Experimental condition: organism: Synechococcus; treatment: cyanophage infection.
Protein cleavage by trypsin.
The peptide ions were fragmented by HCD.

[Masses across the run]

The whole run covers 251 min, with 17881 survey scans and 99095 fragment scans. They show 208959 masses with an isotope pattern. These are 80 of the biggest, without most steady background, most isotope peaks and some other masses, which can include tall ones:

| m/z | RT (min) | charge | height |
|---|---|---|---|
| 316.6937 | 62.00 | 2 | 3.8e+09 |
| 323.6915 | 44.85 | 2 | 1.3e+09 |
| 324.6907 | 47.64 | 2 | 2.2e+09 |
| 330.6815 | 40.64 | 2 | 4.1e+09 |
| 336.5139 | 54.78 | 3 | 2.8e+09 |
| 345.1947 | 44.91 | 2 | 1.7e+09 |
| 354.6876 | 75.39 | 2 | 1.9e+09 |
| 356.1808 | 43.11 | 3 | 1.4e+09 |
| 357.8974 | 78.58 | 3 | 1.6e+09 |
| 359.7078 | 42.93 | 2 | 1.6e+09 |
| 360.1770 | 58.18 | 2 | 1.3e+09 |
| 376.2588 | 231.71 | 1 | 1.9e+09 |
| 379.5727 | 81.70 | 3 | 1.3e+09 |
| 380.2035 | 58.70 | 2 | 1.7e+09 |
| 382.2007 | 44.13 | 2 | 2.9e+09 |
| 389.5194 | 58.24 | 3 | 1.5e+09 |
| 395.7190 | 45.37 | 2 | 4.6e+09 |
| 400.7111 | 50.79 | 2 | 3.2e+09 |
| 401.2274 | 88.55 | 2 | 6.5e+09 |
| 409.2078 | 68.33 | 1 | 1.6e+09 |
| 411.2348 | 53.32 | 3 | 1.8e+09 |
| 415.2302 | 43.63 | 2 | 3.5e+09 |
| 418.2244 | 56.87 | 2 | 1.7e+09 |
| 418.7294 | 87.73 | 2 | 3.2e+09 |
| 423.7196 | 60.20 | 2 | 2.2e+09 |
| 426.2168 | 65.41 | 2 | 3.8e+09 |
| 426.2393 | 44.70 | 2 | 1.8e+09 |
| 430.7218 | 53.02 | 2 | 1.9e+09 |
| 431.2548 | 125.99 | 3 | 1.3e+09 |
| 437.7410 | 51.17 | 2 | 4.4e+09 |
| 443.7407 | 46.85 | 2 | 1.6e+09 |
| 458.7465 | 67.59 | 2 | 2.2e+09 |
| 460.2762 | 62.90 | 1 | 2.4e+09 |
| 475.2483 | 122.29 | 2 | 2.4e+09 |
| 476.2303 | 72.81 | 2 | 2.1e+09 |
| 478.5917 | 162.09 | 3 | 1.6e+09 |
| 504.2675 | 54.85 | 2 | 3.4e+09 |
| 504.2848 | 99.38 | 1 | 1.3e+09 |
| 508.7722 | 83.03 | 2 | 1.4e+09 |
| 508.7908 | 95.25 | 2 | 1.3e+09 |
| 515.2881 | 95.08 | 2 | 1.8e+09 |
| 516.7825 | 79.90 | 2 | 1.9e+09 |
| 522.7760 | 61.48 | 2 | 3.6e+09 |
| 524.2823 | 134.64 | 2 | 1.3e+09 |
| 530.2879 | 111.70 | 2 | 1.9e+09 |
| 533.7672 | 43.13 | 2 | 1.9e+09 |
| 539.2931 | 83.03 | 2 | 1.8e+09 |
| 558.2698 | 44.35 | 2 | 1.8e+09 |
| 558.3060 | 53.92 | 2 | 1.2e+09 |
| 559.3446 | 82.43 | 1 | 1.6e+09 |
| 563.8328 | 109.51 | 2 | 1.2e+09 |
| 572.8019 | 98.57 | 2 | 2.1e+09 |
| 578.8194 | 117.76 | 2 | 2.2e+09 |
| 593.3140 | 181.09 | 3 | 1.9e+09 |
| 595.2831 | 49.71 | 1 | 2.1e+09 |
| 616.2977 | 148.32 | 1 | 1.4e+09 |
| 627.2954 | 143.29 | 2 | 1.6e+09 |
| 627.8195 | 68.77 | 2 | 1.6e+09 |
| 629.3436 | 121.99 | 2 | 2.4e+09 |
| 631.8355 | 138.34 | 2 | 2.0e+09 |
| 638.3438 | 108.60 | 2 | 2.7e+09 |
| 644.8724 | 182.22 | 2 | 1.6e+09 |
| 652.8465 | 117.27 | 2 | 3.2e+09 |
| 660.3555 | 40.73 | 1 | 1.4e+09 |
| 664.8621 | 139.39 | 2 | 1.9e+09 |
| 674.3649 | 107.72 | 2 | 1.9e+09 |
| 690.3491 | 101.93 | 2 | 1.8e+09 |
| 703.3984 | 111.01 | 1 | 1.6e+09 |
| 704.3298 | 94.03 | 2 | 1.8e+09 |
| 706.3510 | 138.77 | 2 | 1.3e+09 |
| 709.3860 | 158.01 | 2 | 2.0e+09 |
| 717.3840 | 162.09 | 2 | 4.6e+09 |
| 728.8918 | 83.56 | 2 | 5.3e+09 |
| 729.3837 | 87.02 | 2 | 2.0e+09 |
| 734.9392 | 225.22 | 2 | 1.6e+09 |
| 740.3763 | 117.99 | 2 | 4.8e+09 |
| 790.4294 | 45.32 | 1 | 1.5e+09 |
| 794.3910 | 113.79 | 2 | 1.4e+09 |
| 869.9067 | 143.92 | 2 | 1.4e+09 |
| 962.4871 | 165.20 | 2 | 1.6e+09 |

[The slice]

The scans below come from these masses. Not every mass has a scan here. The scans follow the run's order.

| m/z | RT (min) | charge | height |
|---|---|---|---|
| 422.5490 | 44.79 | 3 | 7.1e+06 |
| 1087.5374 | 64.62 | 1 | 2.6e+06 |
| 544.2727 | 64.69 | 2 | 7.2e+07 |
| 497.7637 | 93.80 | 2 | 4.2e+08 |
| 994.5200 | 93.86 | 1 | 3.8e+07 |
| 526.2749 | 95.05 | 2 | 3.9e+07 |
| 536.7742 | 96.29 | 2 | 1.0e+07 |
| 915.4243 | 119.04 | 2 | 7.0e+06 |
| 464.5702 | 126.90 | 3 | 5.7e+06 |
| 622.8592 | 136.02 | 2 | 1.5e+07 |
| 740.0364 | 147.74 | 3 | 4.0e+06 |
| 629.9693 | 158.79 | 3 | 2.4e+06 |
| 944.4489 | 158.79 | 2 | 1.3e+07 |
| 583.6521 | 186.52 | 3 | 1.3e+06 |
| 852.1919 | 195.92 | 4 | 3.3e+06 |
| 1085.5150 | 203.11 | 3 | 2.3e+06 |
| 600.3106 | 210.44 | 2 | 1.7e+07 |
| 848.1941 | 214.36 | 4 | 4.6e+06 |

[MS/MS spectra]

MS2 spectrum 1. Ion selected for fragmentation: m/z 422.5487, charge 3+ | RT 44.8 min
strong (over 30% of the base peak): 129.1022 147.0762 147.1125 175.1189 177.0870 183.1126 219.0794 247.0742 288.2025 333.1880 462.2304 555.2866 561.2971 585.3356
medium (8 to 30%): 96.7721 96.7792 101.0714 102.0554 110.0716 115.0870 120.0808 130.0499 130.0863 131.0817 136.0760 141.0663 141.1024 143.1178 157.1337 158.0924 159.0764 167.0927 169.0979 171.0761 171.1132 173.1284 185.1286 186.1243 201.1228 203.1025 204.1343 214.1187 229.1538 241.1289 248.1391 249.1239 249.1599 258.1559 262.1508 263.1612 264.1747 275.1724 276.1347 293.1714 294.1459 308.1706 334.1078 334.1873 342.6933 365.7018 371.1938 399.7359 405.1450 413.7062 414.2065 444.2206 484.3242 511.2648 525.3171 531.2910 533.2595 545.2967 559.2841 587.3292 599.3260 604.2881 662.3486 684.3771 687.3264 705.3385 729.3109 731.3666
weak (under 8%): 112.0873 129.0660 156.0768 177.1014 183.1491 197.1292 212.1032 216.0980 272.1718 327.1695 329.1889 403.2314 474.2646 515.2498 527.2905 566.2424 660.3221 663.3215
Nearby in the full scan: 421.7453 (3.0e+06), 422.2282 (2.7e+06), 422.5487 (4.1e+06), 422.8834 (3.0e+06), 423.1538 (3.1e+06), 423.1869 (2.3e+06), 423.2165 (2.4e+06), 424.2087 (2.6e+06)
What each peak is: 462.2304 (y4); 175.1189 (y1); 333.1880 (y3); 561.2971 (y5); 687.3264 (b7-H2O); 102.0554 (Imm-E); 604.2881 (b6); 158.0924 (y1-NH3); 705.3385 (b7); 662.3486 (y6); 262.1508 (y2); 444.2206 (y4-H2O); 533.2595 (b5); 327.1695 (b3-H2O); 515.2498 (b5-H2O); 112.0873 (Imm-R-NH3)
Suggested sequence: KTDTSATVEASR [99%]

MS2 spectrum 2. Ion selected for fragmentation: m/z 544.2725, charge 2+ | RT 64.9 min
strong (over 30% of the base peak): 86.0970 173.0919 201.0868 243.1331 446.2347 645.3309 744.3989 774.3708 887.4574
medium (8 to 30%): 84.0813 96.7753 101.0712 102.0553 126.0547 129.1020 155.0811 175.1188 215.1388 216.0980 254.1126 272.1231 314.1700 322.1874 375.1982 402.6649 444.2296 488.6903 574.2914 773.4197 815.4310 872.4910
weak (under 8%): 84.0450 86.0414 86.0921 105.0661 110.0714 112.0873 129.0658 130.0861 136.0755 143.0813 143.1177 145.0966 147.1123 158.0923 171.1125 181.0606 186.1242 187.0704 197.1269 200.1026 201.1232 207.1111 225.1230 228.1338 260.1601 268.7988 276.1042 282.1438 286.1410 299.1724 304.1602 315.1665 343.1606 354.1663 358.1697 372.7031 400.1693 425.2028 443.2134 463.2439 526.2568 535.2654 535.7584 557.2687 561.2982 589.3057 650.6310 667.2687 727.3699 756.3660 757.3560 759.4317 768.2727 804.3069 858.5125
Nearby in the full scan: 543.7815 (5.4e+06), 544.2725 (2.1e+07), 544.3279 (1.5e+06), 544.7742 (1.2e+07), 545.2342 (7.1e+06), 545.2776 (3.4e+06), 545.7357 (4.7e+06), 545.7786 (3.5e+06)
What each peak is: 201.0868 (b2); 645.3309 (y6); 774.3708 (y7); 86.0970 (Imm-L/I); 173.0919 (a2); 887.4574 (y8); 446.2347 (y4); 243.1331 (int(EL)); 574.2914 (y5); 314.1700 (b3); 254.1126 (int(AAE-H2O)); 175.1188 (y1); 102.0553 (Imm-E); 215.1388 (int(EL-CO)); 375.1982 (y3); 272.1231 (int(AAE)); 444.2296 (y8++); 101.0712 (Imm-Q); 304.1602 (y2); 200.1026 (int(AQ)); 84.0450 (Imm-E-H2O); 158.0923 (y1-NH3); 443.2134 (b4); 756.3660 (y7-H2O); 425.2028 (b4-H2O); 143.0813 (int(AA)); 225.1230 (int(EL-H2O)); 535.2654 (prec-H2O++); 535.7584 (prec-NH3++); 112.0873 (Imm-R-NH3); 557.2687 (y5-NH3); 358.1697 (y3-NH3)
Suggested sequence: AELEAQAAER [99%]

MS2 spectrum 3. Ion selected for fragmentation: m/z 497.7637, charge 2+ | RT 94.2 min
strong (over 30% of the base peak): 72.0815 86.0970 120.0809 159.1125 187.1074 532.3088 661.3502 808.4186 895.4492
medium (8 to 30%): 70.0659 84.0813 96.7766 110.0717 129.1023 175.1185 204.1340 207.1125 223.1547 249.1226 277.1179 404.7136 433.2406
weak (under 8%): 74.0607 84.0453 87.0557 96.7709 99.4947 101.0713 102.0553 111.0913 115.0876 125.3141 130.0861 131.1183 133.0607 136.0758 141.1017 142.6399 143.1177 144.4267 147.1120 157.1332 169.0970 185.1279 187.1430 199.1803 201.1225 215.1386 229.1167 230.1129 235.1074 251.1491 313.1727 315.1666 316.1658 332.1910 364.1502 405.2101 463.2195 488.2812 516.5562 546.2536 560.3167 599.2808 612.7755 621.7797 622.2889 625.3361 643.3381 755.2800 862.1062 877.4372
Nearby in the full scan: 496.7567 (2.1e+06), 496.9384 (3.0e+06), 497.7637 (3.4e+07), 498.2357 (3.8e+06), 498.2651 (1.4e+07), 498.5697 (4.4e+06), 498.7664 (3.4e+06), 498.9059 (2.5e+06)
What each peak is: 72.0815 (Imm-V); 120.0809 (Imm-F); 808.4186 (y7); 532.3088 (y5); 159.1125 (a2); 187.1074 (b2); 661.3502 (y6); 895.4492 (y8); 433.2406 (y4); 249.1226 (int(FE-CO)); 277.1179 (int(FE)); 129.1023 (y1-H2O); 207.1125 (int(SF-CO)); 204.1340 (y2); 404.7136 (y7++); 84.0813 (Imm-K-NH3); 316.1658 (b3-H2O); 235.1074 (int(SF)); 332.1910 (y3); 101.0713 (Imm-Q); 74.0607 (Imm-T); 147.1120 (y1); 364.1502 (int(SFE)); 463.2195 (b4); 877.4372 (y8-H2O); 201.1225 (int(VT)); 130.0861 (y1-NH3); 84.0453 (Imm-E-H2O); 230.1129 (int(TQ)); 643.3381 (y6-H2O); 315.1666 (y3-NH3); 229.1167 (int(EV)); 169.0970 (b2-H2O); 102.0553 (Imm-E)
Suggested sequence: VSFEVTQGK [99%]

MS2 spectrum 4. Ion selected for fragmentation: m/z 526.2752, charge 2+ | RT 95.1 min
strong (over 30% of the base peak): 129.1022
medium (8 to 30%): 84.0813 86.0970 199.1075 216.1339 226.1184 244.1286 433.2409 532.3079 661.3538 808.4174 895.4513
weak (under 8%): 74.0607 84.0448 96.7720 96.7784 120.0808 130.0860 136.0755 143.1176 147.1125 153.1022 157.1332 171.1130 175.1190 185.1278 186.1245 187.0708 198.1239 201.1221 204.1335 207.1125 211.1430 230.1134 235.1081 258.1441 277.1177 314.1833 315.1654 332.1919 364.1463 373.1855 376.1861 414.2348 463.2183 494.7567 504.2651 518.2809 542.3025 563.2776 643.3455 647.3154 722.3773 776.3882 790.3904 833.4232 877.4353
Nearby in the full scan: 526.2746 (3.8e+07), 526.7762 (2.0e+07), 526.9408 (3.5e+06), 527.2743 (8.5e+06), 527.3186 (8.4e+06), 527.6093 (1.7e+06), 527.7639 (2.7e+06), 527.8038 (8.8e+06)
Against scan 3, the neutral mass is about 57.02 Da heavier. Shared peaks include scan 3's y1, y2, y3, y4, y5, y6, y7 and y8. Moved by the same mass: scan 3's b2 to 244.1286.
What each peak is: 129.1022 (a1); 808.4174 (y7); 895.4513 (y8); 84.0813 (Imm-K-NH3); 244.1286 (b2); 216.1339 (a2); 661.3538 (y6); 226.1184 (b2-H2O); 433.2409 (y4); 532.3079 (y5); 120.0808 (Imm-F); 204.1335 (y2); 332.1919 (y3); 877.4353 (y8-H2O); 277.1177 (int(FE)); 373.1855 (b3-H2O); 315.1654 (y3-NH3); 74.0607 (Imm-T); 147.1125 (y1); 207.1125 (int(SF-CO)); 258.1441 (y5-NH3++); 314.1833 (y3-H2O); 376.1861 (int(FEV)); 84.0448 (Imm-E-H2O); 463.2183 (int(SFEV)); 235.1081 (int(SF)); 201.1221 (int(VT)); 230.1134 (int(TQ)); 643.3455 (y6-H2O); 186.1245 (y2-H2O); 130.0860 (y1-NH3)
Suggested sequence: (+57.02)-VSFEVTQGK [85%] / anything else [15%]

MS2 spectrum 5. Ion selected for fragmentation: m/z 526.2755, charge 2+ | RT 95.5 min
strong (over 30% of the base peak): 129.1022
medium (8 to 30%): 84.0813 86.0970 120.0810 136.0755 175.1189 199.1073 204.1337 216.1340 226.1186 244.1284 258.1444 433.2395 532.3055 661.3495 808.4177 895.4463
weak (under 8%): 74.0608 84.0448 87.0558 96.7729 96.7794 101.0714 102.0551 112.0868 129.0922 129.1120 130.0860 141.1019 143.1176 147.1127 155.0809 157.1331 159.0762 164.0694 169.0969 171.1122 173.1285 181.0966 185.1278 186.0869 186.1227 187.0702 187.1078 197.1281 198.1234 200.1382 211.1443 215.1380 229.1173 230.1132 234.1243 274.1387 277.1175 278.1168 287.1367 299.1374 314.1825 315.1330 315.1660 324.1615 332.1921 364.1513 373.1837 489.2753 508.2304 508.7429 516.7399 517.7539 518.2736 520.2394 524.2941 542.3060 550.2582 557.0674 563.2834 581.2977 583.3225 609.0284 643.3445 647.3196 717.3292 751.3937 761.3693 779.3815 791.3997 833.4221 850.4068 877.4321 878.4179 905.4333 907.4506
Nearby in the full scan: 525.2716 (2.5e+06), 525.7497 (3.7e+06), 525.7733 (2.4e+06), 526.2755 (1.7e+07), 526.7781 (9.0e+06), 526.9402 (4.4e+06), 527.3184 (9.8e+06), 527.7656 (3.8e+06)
Same precursor as scan 4 and at about the same time. Shared peaks include that scan's y1, y2, y3, y4, y5, y6, y7 and y8.
What each peak is: 129.1022 (a1); 84.0813 (Imm-K-NH3); 808.4177 (y7); 895.4463 (y8); 258.1444 (y5-NH3++); 120.0810 (Imm-F); 244.1284 (b2); 661.3495 (y6); 433.2395 (y4); 204.1337 (y2); 216.1340 (a2); 532.3055 (y5); 226.1186 (b2-H2O); 147.1127 (y1); 74.0608 (Imm-T); 332.1921 (y3); 277.1175 (int(FE)); 84.0448 (Imm-E-H2O); 102.0551 (Imm-E); 130.0860 (y1-NH3); 101.0714 (Imm-Q); 315.1660 (y3-NH3); 186.1227 (y2-H2O); 287.1367 (int(TQG)); 905.4333 (b8); 229.1173 (int(EV)); 877.4321 (y8-H2O); 643.3445 (y6-H2O); 364.1513 (int(SFE)); 520.2394 (b4); 187.1078 (y2-NH3); 186.0869 (int(QG)); 373.1837 (b3-H2O); 878.4179 (y8-NH3); 314.1825 (y3-H2O); 230.1132 (int(TQ))
Suggested sequence: (+57.02)-VSFEVTQGK [85%] / anything else [15%]

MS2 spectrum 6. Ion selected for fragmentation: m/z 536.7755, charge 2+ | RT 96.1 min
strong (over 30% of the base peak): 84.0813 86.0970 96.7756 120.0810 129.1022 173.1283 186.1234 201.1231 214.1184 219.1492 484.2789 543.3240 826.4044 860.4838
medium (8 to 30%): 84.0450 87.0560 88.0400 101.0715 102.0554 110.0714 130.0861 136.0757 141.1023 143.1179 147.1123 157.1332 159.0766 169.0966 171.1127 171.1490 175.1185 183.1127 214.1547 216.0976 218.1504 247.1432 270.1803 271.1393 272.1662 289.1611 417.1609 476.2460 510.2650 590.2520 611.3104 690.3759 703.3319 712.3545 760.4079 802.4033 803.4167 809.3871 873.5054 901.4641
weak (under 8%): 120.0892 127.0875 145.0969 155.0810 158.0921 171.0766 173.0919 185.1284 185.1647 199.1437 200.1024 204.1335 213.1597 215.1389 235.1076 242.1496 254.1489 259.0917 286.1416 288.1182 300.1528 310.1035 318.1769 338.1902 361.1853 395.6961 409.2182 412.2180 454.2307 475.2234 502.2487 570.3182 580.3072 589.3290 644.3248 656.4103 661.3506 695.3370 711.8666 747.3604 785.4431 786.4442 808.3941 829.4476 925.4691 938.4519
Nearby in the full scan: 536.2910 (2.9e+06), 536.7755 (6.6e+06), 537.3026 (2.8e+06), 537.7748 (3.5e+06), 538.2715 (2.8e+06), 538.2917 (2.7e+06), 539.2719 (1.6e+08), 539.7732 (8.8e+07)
What each peak is: 219.1492 (a2); 120.0810 (Imm-F); 826.4044 (y7); 175.1185 (y1); 247.1432 (b2); 712.3545 (y6); 611.3104 (y5); 510.2650 (y4); 87.0560 (Imm-N); 695.3370 (y6-NH3); 361.1853 (b3); 808.3941 (y7-H2O); 409.2182 (y3); 925.4691 (y8); 158.0921 (y1-NH3); 454.2307 (y8-H2O++)
Suggested sequence: FVNTTTSFR [99%]

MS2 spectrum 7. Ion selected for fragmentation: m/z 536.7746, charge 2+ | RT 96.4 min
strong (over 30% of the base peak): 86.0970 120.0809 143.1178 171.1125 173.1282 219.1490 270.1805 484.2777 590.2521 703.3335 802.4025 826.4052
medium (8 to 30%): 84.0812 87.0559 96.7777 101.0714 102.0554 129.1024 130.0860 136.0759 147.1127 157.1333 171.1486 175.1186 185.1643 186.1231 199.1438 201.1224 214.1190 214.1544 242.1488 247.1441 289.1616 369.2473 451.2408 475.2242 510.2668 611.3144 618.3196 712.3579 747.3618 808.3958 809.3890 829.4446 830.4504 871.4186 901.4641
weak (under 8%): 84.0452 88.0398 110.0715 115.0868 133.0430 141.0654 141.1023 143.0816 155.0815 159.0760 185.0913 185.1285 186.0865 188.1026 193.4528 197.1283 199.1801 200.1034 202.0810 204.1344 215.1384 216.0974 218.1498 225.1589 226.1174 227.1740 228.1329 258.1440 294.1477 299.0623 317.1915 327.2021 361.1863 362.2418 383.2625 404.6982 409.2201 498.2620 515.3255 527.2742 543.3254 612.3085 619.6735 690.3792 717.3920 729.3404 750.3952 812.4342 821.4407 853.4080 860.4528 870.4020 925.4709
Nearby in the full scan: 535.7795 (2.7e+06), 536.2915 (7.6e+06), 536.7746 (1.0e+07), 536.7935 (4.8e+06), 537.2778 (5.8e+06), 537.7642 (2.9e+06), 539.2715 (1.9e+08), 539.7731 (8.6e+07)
The same precursor as scan 6 and at about the same time. Recurring here: scan 6's b3, y1, y3, y4, y5, y6, y7 and y8.
What each peak is: 219.1490 (a2); 120.0809 (Imm-F); 826.4052 (y7); 712.3579 (y6); 247.1441 (b2); 175.1186 (y1); 611.3144 (y5); 510.2668 (y4); 87.0559 (Imm-N); 808.3958 (y7-H2O); 925.4709 (y8); 404.6982 (y7-H2O++); 409.2201 (y3); 361.1863 (b3)
Suggested sequence: FVNTTTSFR [99%]

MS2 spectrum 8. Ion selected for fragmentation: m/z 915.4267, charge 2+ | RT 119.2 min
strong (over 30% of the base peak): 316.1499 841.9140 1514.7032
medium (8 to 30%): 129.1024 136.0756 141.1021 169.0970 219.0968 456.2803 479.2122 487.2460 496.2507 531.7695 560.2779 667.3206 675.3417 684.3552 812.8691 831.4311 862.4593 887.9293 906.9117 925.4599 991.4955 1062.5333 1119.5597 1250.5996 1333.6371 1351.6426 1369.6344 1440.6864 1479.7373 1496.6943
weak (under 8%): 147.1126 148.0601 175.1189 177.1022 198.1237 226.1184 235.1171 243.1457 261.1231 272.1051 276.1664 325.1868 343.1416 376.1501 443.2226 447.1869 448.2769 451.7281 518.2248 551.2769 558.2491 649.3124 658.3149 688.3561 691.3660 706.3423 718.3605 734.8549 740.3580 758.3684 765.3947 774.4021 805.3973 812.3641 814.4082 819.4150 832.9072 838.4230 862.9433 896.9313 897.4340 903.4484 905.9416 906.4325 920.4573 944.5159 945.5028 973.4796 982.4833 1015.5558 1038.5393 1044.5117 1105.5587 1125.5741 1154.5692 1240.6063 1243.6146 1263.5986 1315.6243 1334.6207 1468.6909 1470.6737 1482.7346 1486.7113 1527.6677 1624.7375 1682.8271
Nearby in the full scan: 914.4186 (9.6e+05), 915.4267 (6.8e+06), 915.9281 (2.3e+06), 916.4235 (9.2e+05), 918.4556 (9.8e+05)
What each peak is: 316.1499 (y3); 1514.7032 (b15); 169.0970 (int(PA)); 487.2460 (b10-H2O++); 531.7695 (b11++); 479.2122 (y4); 1496.6943 (b15-H2O); 136.0756 (Imm-Y); 560.2779 (b12++); 141.1021 (int(PA-CO)); 1062.5333 (b11); 1351.6426 (b14); 667.3206 (b14-H2O++); 906.9117 (prec-NH3++); 991.4955 (b10); 1250.5996 (b13); 219.0968 (y2); 1333.6371 (b14-H2O); 496.2507 (b10++); 1119.5597 (b12); 718.3605 (b7); 819.4150 (b8); 1334.6207 (b14-NH3); 451.7281 (b9-H2O++); 198.1237 (int(PQ-CO)); 906.4325 (prec-H2O++); 920.4573 (b9); 1486.7113 (a15); 551.2769 (b12-H2O++); 973.4796 (b10-H2O); 226.1184 (int(PQ)); 261.1231 (int(YP)); 148.0601 (y1); 325.1868 (int(PQV)); 1044.5117 (b11-H2O); 235.1171 (b2)
Suggested sequence: HPQVNAATTAAGMTYPAE [99%]

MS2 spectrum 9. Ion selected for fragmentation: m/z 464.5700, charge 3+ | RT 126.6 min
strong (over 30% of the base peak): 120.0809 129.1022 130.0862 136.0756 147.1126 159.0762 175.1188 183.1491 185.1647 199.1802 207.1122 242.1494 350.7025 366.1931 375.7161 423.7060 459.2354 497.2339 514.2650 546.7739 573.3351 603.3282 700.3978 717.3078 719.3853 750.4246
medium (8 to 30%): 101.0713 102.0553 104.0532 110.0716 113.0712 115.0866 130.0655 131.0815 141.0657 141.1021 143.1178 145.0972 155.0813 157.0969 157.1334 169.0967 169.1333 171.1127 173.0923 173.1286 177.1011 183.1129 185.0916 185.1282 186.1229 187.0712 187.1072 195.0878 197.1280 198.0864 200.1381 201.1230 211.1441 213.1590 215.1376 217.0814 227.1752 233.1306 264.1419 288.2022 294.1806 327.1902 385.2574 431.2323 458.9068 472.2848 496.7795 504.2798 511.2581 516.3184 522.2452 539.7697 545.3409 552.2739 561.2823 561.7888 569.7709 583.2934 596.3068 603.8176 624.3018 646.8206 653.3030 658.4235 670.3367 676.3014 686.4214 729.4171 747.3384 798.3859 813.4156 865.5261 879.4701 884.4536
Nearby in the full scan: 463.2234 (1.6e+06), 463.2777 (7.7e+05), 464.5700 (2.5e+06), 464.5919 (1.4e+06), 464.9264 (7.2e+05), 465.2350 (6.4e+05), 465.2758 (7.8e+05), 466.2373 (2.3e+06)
What each peak is: 120.0809 (Imm-F); 175.1188 (y1); 159.0762 (a2); 546.7739 (y9++); 423.7060 (y7++); 366.1931 (y6++); 102.0553 (Imm-E); 187.0712 (b2)
Suggested sequence: GEIVFN(+0.98)GDRLDR [75%] / anything else [25%]

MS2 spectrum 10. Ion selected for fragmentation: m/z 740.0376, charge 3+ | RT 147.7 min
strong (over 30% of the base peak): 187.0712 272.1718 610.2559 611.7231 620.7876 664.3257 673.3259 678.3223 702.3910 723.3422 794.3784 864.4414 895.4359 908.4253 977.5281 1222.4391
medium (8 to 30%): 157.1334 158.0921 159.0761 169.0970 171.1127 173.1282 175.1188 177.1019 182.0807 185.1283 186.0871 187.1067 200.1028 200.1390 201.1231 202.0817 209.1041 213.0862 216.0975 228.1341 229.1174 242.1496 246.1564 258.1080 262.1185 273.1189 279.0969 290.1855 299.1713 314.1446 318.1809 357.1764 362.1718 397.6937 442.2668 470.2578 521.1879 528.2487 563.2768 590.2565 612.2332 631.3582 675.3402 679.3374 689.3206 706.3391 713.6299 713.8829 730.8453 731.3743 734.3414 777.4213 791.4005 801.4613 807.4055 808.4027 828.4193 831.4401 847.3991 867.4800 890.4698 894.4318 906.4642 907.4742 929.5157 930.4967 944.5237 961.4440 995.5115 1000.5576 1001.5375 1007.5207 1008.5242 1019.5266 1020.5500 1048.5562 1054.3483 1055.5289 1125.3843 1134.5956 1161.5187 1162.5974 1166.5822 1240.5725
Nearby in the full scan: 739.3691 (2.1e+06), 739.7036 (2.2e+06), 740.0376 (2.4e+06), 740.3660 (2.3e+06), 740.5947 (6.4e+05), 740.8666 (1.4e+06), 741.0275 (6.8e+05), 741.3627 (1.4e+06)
What each peak is: 864.4414 (y8); 620.7876 (b12++); 664.3257 (y6); 977.5281 (y9); 723.3422 (b7); 908.4253 (b9); 610.2559 (b6); 794.3784 (b8); 528.2487 (b10++); 777.4213 (y7); 1162.5974 (y11); 1048.5562 (y10); 1240.5725 (b12); 362.1718 (b7++); 258.1080 (int(ADA)); 563.2768 (y5); 397.6937 (b8++); 299.1713 (int(NIA)); 209.1041 (b2)
Suggested sequence: HADATNIANFNAISITNNSTK isolated at M+1 [99%]

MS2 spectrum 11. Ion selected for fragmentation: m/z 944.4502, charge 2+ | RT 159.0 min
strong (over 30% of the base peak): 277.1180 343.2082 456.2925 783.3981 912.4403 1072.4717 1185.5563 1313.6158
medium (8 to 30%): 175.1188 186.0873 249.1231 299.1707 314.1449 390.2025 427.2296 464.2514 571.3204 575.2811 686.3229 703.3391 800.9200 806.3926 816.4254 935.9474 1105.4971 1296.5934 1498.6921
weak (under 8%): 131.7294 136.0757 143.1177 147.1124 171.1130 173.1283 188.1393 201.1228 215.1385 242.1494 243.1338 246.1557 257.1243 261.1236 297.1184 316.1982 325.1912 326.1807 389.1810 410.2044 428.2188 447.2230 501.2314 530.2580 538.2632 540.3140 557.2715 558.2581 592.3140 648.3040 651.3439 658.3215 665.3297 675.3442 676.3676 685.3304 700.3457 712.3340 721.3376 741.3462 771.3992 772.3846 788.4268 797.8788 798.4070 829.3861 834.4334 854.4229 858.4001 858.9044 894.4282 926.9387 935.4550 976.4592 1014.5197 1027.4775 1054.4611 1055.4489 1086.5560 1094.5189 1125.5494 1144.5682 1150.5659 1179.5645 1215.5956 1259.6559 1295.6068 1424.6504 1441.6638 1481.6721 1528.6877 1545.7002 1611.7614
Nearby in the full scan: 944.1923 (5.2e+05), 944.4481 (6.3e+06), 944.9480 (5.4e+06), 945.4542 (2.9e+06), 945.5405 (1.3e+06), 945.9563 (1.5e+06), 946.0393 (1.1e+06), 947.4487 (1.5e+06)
What each peak is: 783.3981 (y7); 343.2082 (y3); 1072.4717 (y9); 1185.5563 (y10); 277.1180 (b2); 456.2925 (y4); 912.4403 (y8); 1313.6158 (y11); 1498.6921 (y13); 175.1188 (y1); 249.1231 (a2); 571.3204 (y5); 1296.5934 (y11-NH3); 703.3391 (b6); 299.1707 (int(LGQ)); 427.2296 (int(LGQQ)); 390.2025 (b3); 806.3926 (y14++); 816.4254 (b7); 314.1449 (int(GQQ)); 575.2811 (b5); 1105.4971 (b9); 186.0873 (int(GQ)); 798.4070 (b7-H2O); 797.8788 (y14-NH3++); 712.3340 (y12-H2O++); 447.2230 (b4); 1055.4489 (y9-NH3); 894.4282 (y8-H2O); 976.4592 (b8); 685.3304 (b6-H2O); 242.1494 (int(QL)); 558.2581 (b5-NH3); 675.3442 (a6); 171.1130 (int(LG)); 557.2715 (b5-H2O); 1481.6721 (y13-NH3); 648.3040 (y11-H2O++); 257.1243 (int(QQ)); 1441.6638 (y12); 1295.6068 (y11-H2O); 143.1177 (int(LG-CO)); 246.1557 (y2); 215.1385 (int(EL-CO)); 1545.7002 (b13); 1054.4611 (y9-H2O); 243.1338 (int(EL)); 1424.6504 (y12-NH3); 326.1807 (y3-NH3); 788.4268 (a7); 721.3376 (y12++)
Suggested sequence: FELGQQLC(+57.02)EPDDIPAR [99%]

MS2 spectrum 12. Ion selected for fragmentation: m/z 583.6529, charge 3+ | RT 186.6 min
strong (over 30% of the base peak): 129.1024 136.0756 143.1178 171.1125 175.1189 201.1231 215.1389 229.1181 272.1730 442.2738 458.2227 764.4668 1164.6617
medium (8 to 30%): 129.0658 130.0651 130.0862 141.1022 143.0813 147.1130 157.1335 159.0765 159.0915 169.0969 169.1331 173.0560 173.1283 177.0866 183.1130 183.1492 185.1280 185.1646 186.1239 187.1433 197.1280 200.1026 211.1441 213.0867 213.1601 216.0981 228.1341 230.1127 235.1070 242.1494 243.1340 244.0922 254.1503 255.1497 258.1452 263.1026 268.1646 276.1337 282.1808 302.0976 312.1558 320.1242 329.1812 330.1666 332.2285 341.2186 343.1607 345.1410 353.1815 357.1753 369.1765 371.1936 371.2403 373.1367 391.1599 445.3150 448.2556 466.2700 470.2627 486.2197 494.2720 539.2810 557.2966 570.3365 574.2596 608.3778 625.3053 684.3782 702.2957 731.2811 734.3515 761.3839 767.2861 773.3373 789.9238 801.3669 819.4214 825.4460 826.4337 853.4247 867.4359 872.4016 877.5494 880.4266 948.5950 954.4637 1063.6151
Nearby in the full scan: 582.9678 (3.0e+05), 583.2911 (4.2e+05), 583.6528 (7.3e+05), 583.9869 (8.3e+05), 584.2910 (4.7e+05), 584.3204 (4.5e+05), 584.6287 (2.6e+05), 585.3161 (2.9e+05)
What each peak is: 764.4668 (y6); 143.1178 (a2); 171.1125 (b2); 136.0756 (Imm-Y); 1164.6617 (y10); 129.1024 (y1-H2O); 608.3778 (y4); 302.0976 (int(GDE)); 244.0922 (int(AGD)); 825.4460 (y15++); 877.5494 (y7); 332.2285 (y2); 789.9238 (y14++); 1063.6151 (y9); 343.1607 (b4); 228.1341 (b3); 357.1753 (int(DAIG)); 147.1130 (y1); 242.1494 (int(AIG)); 948.5950 (y8); 801.3669 (b8); 341.2186 (int(AIGV)); 130.0862 (y1-NH3); 445.3150 (y3); 373.1367 (int(AGDE)); 330.1666 (int(ITD)); 312.1558 (int(ITD-H2O)); 872.4016 (b9)
Suggested sequence: VAGDEITDAIGVYLK(+57.02)K [90%]

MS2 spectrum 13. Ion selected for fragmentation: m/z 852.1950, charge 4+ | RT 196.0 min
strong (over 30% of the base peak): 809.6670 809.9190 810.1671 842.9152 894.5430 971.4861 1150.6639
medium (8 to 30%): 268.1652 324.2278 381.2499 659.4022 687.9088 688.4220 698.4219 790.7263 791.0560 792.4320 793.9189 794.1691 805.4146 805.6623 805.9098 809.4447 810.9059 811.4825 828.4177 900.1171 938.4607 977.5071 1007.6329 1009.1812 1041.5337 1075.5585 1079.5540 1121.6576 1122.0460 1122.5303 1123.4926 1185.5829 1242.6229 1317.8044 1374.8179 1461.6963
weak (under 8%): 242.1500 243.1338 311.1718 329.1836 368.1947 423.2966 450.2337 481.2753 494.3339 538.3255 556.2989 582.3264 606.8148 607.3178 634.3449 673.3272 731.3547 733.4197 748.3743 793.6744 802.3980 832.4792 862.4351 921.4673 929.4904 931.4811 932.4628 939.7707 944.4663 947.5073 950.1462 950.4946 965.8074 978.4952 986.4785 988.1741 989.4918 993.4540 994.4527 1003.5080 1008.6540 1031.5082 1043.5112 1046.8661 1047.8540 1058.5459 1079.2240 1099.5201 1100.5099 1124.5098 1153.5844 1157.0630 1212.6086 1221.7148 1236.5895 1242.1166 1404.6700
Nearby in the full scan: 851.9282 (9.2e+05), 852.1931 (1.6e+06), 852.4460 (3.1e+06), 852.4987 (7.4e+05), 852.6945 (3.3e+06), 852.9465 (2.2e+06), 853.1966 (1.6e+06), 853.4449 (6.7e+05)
What each peak is: 810.1671 (y31++++ 2nd isotope); 809.9190 (y31++++ isotope); 809.6670 (y31++++); 971.4861 (y28+++); 1009.1812 (y29+++); 1079.5540 (y31+++ isotope); 324.2278 (int(IPL)); 938.4607 (y27+++); 1185.5829 (y23++); 791.0560 (y23+++ isotope); 381.2499 (b4); 900.1171 (y26+++); 1041.5337 (y20++); 1242.6229 (y24++ isotope); 790.7263 (y23+++); 268.1652 (b3); 828.4177 (y24+++); 977.5071 (y18++); 1075.5585 (y11); 242.1500 (int(LGA)); 423.2966 (int(PLIV)); 1079.2240 (y31+++); 538.3255 (int(PLIVD)); 1046.8661 (y30+++); 1212.6086 (y12); 311.1718 (int(NTL-H2O)); 832.4792 (y8); 606.8148 (y12++); 607.3178 (y12++ isotope); 1157.0630 (y22++); 494.3339 (b5); 733.4197 (y7); 1153.5844 (y23-CH4SO++); 1058.5459 (y11-NH3); 329.1836 (int(NTL)); 929.4904 (y9-H2O); 947.5073 (y9); 634.3449 (y6); 1242.1166 (y24++)
Suggested sequence: GIPLIVDNTLGAC(+57.02)GALM(+15.99)RPIDHGADVVVESATK [99%]

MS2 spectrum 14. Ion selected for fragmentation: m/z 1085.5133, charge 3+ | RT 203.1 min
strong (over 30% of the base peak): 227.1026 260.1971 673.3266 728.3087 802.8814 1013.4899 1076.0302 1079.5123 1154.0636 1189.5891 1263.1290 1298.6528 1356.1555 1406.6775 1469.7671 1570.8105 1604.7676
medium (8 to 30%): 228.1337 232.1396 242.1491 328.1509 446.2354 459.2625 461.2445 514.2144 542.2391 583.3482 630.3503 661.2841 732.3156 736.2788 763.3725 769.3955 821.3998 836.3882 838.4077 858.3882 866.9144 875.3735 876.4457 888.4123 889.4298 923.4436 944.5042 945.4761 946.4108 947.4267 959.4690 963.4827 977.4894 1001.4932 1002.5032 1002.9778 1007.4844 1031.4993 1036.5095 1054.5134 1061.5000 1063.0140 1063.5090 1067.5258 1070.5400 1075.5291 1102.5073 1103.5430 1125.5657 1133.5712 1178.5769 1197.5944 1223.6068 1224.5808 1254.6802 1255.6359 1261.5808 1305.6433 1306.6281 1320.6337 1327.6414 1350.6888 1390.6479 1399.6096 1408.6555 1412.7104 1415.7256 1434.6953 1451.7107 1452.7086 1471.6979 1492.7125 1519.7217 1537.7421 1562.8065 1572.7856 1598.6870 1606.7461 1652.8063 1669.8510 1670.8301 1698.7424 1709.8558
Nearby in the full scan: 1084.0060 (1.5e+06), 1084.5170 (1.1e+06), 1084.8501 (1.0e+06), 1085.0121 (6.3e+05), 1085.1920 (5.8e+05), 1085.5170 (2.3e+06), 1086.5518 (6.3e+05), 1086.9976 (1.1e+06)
What each peak is: 1013.4899 (y29+++); 1076.0302 (y20++); 1154.0636 (y22++); 260.1971 (y2); 802.8814 (y15++); 1189.5891 (y23++); 1263.1290 (y24++); 1356.1555 (y26++); 1406.6775 (y27++); 728.3087 (b7); 1604.7676 (y15); 1002.5032 (y19++); 328.1509 (int(PET)); 1067.5258 (y20-NH3++); 875.3735 (b8); 946.4108 (b9); 1102.5073 (b11); 1305.6433 (y12); 858.3882 (y16-NH3++); 514.2144 (int(PETGE)); 1327.6414 (y25++); 1125.5657 (y21++); 542.2391 (b5); 1519.7217 (y29++); 228.1337 (int(AGV)); 923.4436 (y17++); 866.9144 (y16++); 661.2841 (int(PETGEF))
Suggested sequence: VDPETGEFAGVFSAIQPSDSDMGGREVVDIK isolated at M+2 [99%]

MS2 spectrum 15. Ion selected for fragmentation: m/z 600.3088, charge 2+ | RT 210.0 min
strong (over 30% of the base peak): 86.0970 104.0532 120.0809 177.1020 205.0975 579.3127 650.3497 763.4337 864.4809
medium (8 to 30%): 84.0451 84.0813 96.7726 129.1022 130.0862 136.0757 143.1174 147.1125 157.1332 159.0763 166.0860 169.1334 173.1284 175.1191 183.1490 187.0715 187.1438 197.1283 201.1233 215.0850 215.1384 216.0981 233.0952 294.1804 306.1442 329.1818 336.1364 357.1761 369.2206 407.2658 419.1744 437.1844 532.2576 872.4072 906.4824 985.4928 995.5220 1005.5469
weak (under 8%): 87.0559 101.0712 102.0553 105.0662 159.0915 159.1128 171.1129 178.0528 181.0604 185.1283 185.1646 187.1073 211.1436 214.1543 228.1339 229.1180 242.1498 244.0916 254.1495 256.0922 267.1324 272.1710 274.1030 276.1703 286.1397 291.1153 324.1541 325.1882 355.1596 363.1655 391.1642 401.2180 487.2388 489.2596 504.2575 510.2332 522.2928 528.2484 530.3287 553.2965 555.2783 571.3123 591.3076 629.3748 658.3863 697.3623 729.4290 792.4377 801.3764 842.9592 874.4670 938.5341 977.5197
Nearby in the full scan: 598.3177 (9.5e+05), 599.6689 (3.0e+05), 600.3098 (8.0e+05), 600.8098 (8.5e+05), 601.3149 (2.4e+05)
What each peak is: 86.0970 (Imm-L/I); 177.1020 (a2); 650.3497 (y6); 120.0809 (Imm-F); 104.0532 (Imm-M); 205.0975 (b2); 864.4809 (y8); 763.4337 (y7); 579.3127 (y5); 294.1804 (y2); 197.1283 (int(TI-H2O)); 233.0952 (int(MT)); 419.1744 (b4-H2O); 995.5220 (y9); 147.1125 (y1); 407.2658 (y3); 215.1384 (int(TI)); 437.1844 (b4); 336.1364 (b3); 129.1022 (y1-H2O); 215.0850 (int(MT-H2O)); 201.1233 (int(DL-CO)); 157.1332 (int(IA-CO)); 130.0862 (y1-NH3); 187.1438 (int(TI-CO)); 84.0813 (Imm-K-NH3); 357.1761 (int(IAGD)); 532.2576 (b5-H2O); 286.1397 (int(GDL)); 489.2596 (y9-H2O++); 185.1283 (int(IA)); 244.0916 (int(AGD)); 522.2928 (y4); 591.3076 (prec-H2O++); 242.1498 (int(IAG)); 977.5197 (y9-H2O); 229.1180 (int(DL)); 276.1703 (y2-H2O)
Suggested sequence: GFMTIAGDLFK [99%]

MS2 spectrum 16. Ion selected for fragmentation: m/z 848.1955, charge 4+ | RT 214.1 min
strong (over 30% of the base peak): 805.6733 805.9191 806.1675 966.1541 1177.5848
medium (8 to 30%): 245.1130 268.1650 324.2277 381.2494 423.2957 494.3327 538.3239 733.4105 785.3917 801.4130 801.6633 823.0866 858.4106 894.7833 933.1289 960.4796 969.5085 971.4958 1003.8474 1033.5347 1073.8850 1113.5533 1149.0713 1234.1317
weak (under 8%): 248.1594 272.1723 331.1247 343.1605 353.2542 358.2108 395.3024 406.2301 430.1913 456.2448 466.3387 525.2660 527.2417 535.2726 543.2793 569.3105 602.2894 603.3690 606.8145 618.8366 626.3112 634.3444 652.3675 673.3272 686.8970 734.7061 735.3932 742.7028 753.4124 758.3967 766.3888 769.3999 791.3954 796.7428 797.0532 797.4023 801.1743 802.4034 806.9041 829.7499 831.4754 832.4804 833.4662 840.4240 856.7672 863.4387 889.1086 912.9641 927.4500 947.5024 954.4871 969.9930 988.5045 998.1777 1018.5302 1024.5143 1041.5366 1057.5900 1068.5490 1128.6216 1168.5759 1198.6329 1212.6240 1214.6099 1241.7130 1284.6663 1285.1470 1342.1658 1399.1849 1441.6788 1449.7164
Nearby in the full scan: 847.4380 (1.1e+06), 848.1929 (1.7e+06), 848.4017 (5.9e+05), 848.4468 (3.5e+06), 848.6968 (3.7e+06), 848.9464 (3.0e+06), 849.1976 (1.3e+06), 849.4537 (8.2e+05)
Against scan 13, the neutral mass is about 16.00 Da lighter. Shared peaks include scan 13's b4, b5, y6, y7, y8, y9, y12 and y12++. Moved by the same mass, divided by the ion's charge: that scan's y18++ to 969.5085, y20++ to 1033.5347, y22++ to 1149.0713, y23++ to 1177.5848, y23+++ to 785.3917.
What each peak is: 805.9191 (y31++++ isotope); 806.1675 (y31++++ 2nd isotope); 805.6733 (y31++++); 966.1541 (y28+++); 1177.5848 (y23++); 1003.8474 (y29+++); 324.2277 (int(IPL)); 933.1289 (y27+++); 381.2494 (b4); 1113.5533 (y21++); 1033.5347 (y20++); 785.3917 (y23+++); 1073.8850 (y31+++); 494.3327 (b5); 268.1650 (b3); 733.4105 (y7); 823.0866 (y24+++); 894.7833 (y26+++); 1234.1317 (y24++); 969.5085 (y18++); 538.3239 (int(PLIVD)); 1149.0713 (y22++); 423.2957 (int(PLIV)); 1041.5366 (y30+++); 947.5024 (y9); 832.4804 (y8); 634.3444 (y6); 606.8145 (y12++); 856.7672 (y25+++); 406.2301 (y4); 1212.6240 (y12); 912.9641 (y17++); 343.1605 (int(GADV)); 1399.1849 (y27++); 769.3999 (y15++); 466.3387 (a5); 1018.5302 (y10); 353.2542 (a4); 1024.5143 (b30+++); 1284.6663 (y25++); 742.7028 (y21+++); 1168.5759 (y23-H2O++); 766.3888 (y22+++); 331.1247 (int(DNT)); 430.1913 (int(VDNT)); 535.2726 (y5); 248.1594 (y2); 652.3675 (int(PLIVDN))
Suggested sequence: GIPLIVDNTLGAC(+57.02)GALMRPIDHGADVVVESATK [99%]

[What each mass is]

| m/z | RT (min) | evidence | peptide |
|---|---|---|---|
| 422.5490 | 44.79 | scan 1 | KTDTSATVEASR |
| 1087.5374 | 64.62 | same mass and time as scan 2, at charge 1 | AELEAQAAER |
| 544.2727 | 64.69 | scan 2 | AELEAQAAER |
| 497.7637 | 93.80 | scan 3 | VSFEVTQGK |
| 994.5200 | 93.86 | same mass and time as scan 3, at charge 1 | VSFEVTQGK |
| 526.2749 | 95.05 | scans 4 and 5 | (+57.02)-VSFEVTQGK |
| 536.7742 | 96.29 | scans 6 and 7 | FVNTTTSFR |
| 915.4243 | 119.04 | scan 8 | HPQVNAATTAAGMTYPAE |
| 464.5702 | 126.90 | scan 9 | GEIVFN(+0.98)GDRLDR (uncertain) |
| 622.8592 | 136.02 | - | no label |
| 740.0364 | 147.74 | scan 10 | HADATNIANFNAISITNNSTK isolated at M+1 |
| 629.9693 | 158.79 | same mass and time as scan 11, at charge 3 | FELGQQLC(+57.02)EPDDIPAR |
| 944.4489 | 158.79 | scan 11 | FELGQQLC(+57.02)EPDDIPAR |
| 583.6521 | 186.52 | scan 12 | VAGDEITDAIGVYLK(+57.02)K |
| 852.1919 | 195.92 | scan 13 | GIPLIVDNTLGAC(+57.02)GALM(+15.99)RPIDHGADVVVESATK |
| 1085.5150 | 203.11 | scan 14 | VDPETGEFAGVFSAIQPSDSDMGGREVVDIK isolated at M+2 |
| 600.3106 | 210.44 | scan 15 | GFMTIAGDLFK |
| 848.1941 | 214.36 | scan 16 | GIPLIVDNTLGAC(+57.02)GALMRPIDHGADVVVESATK |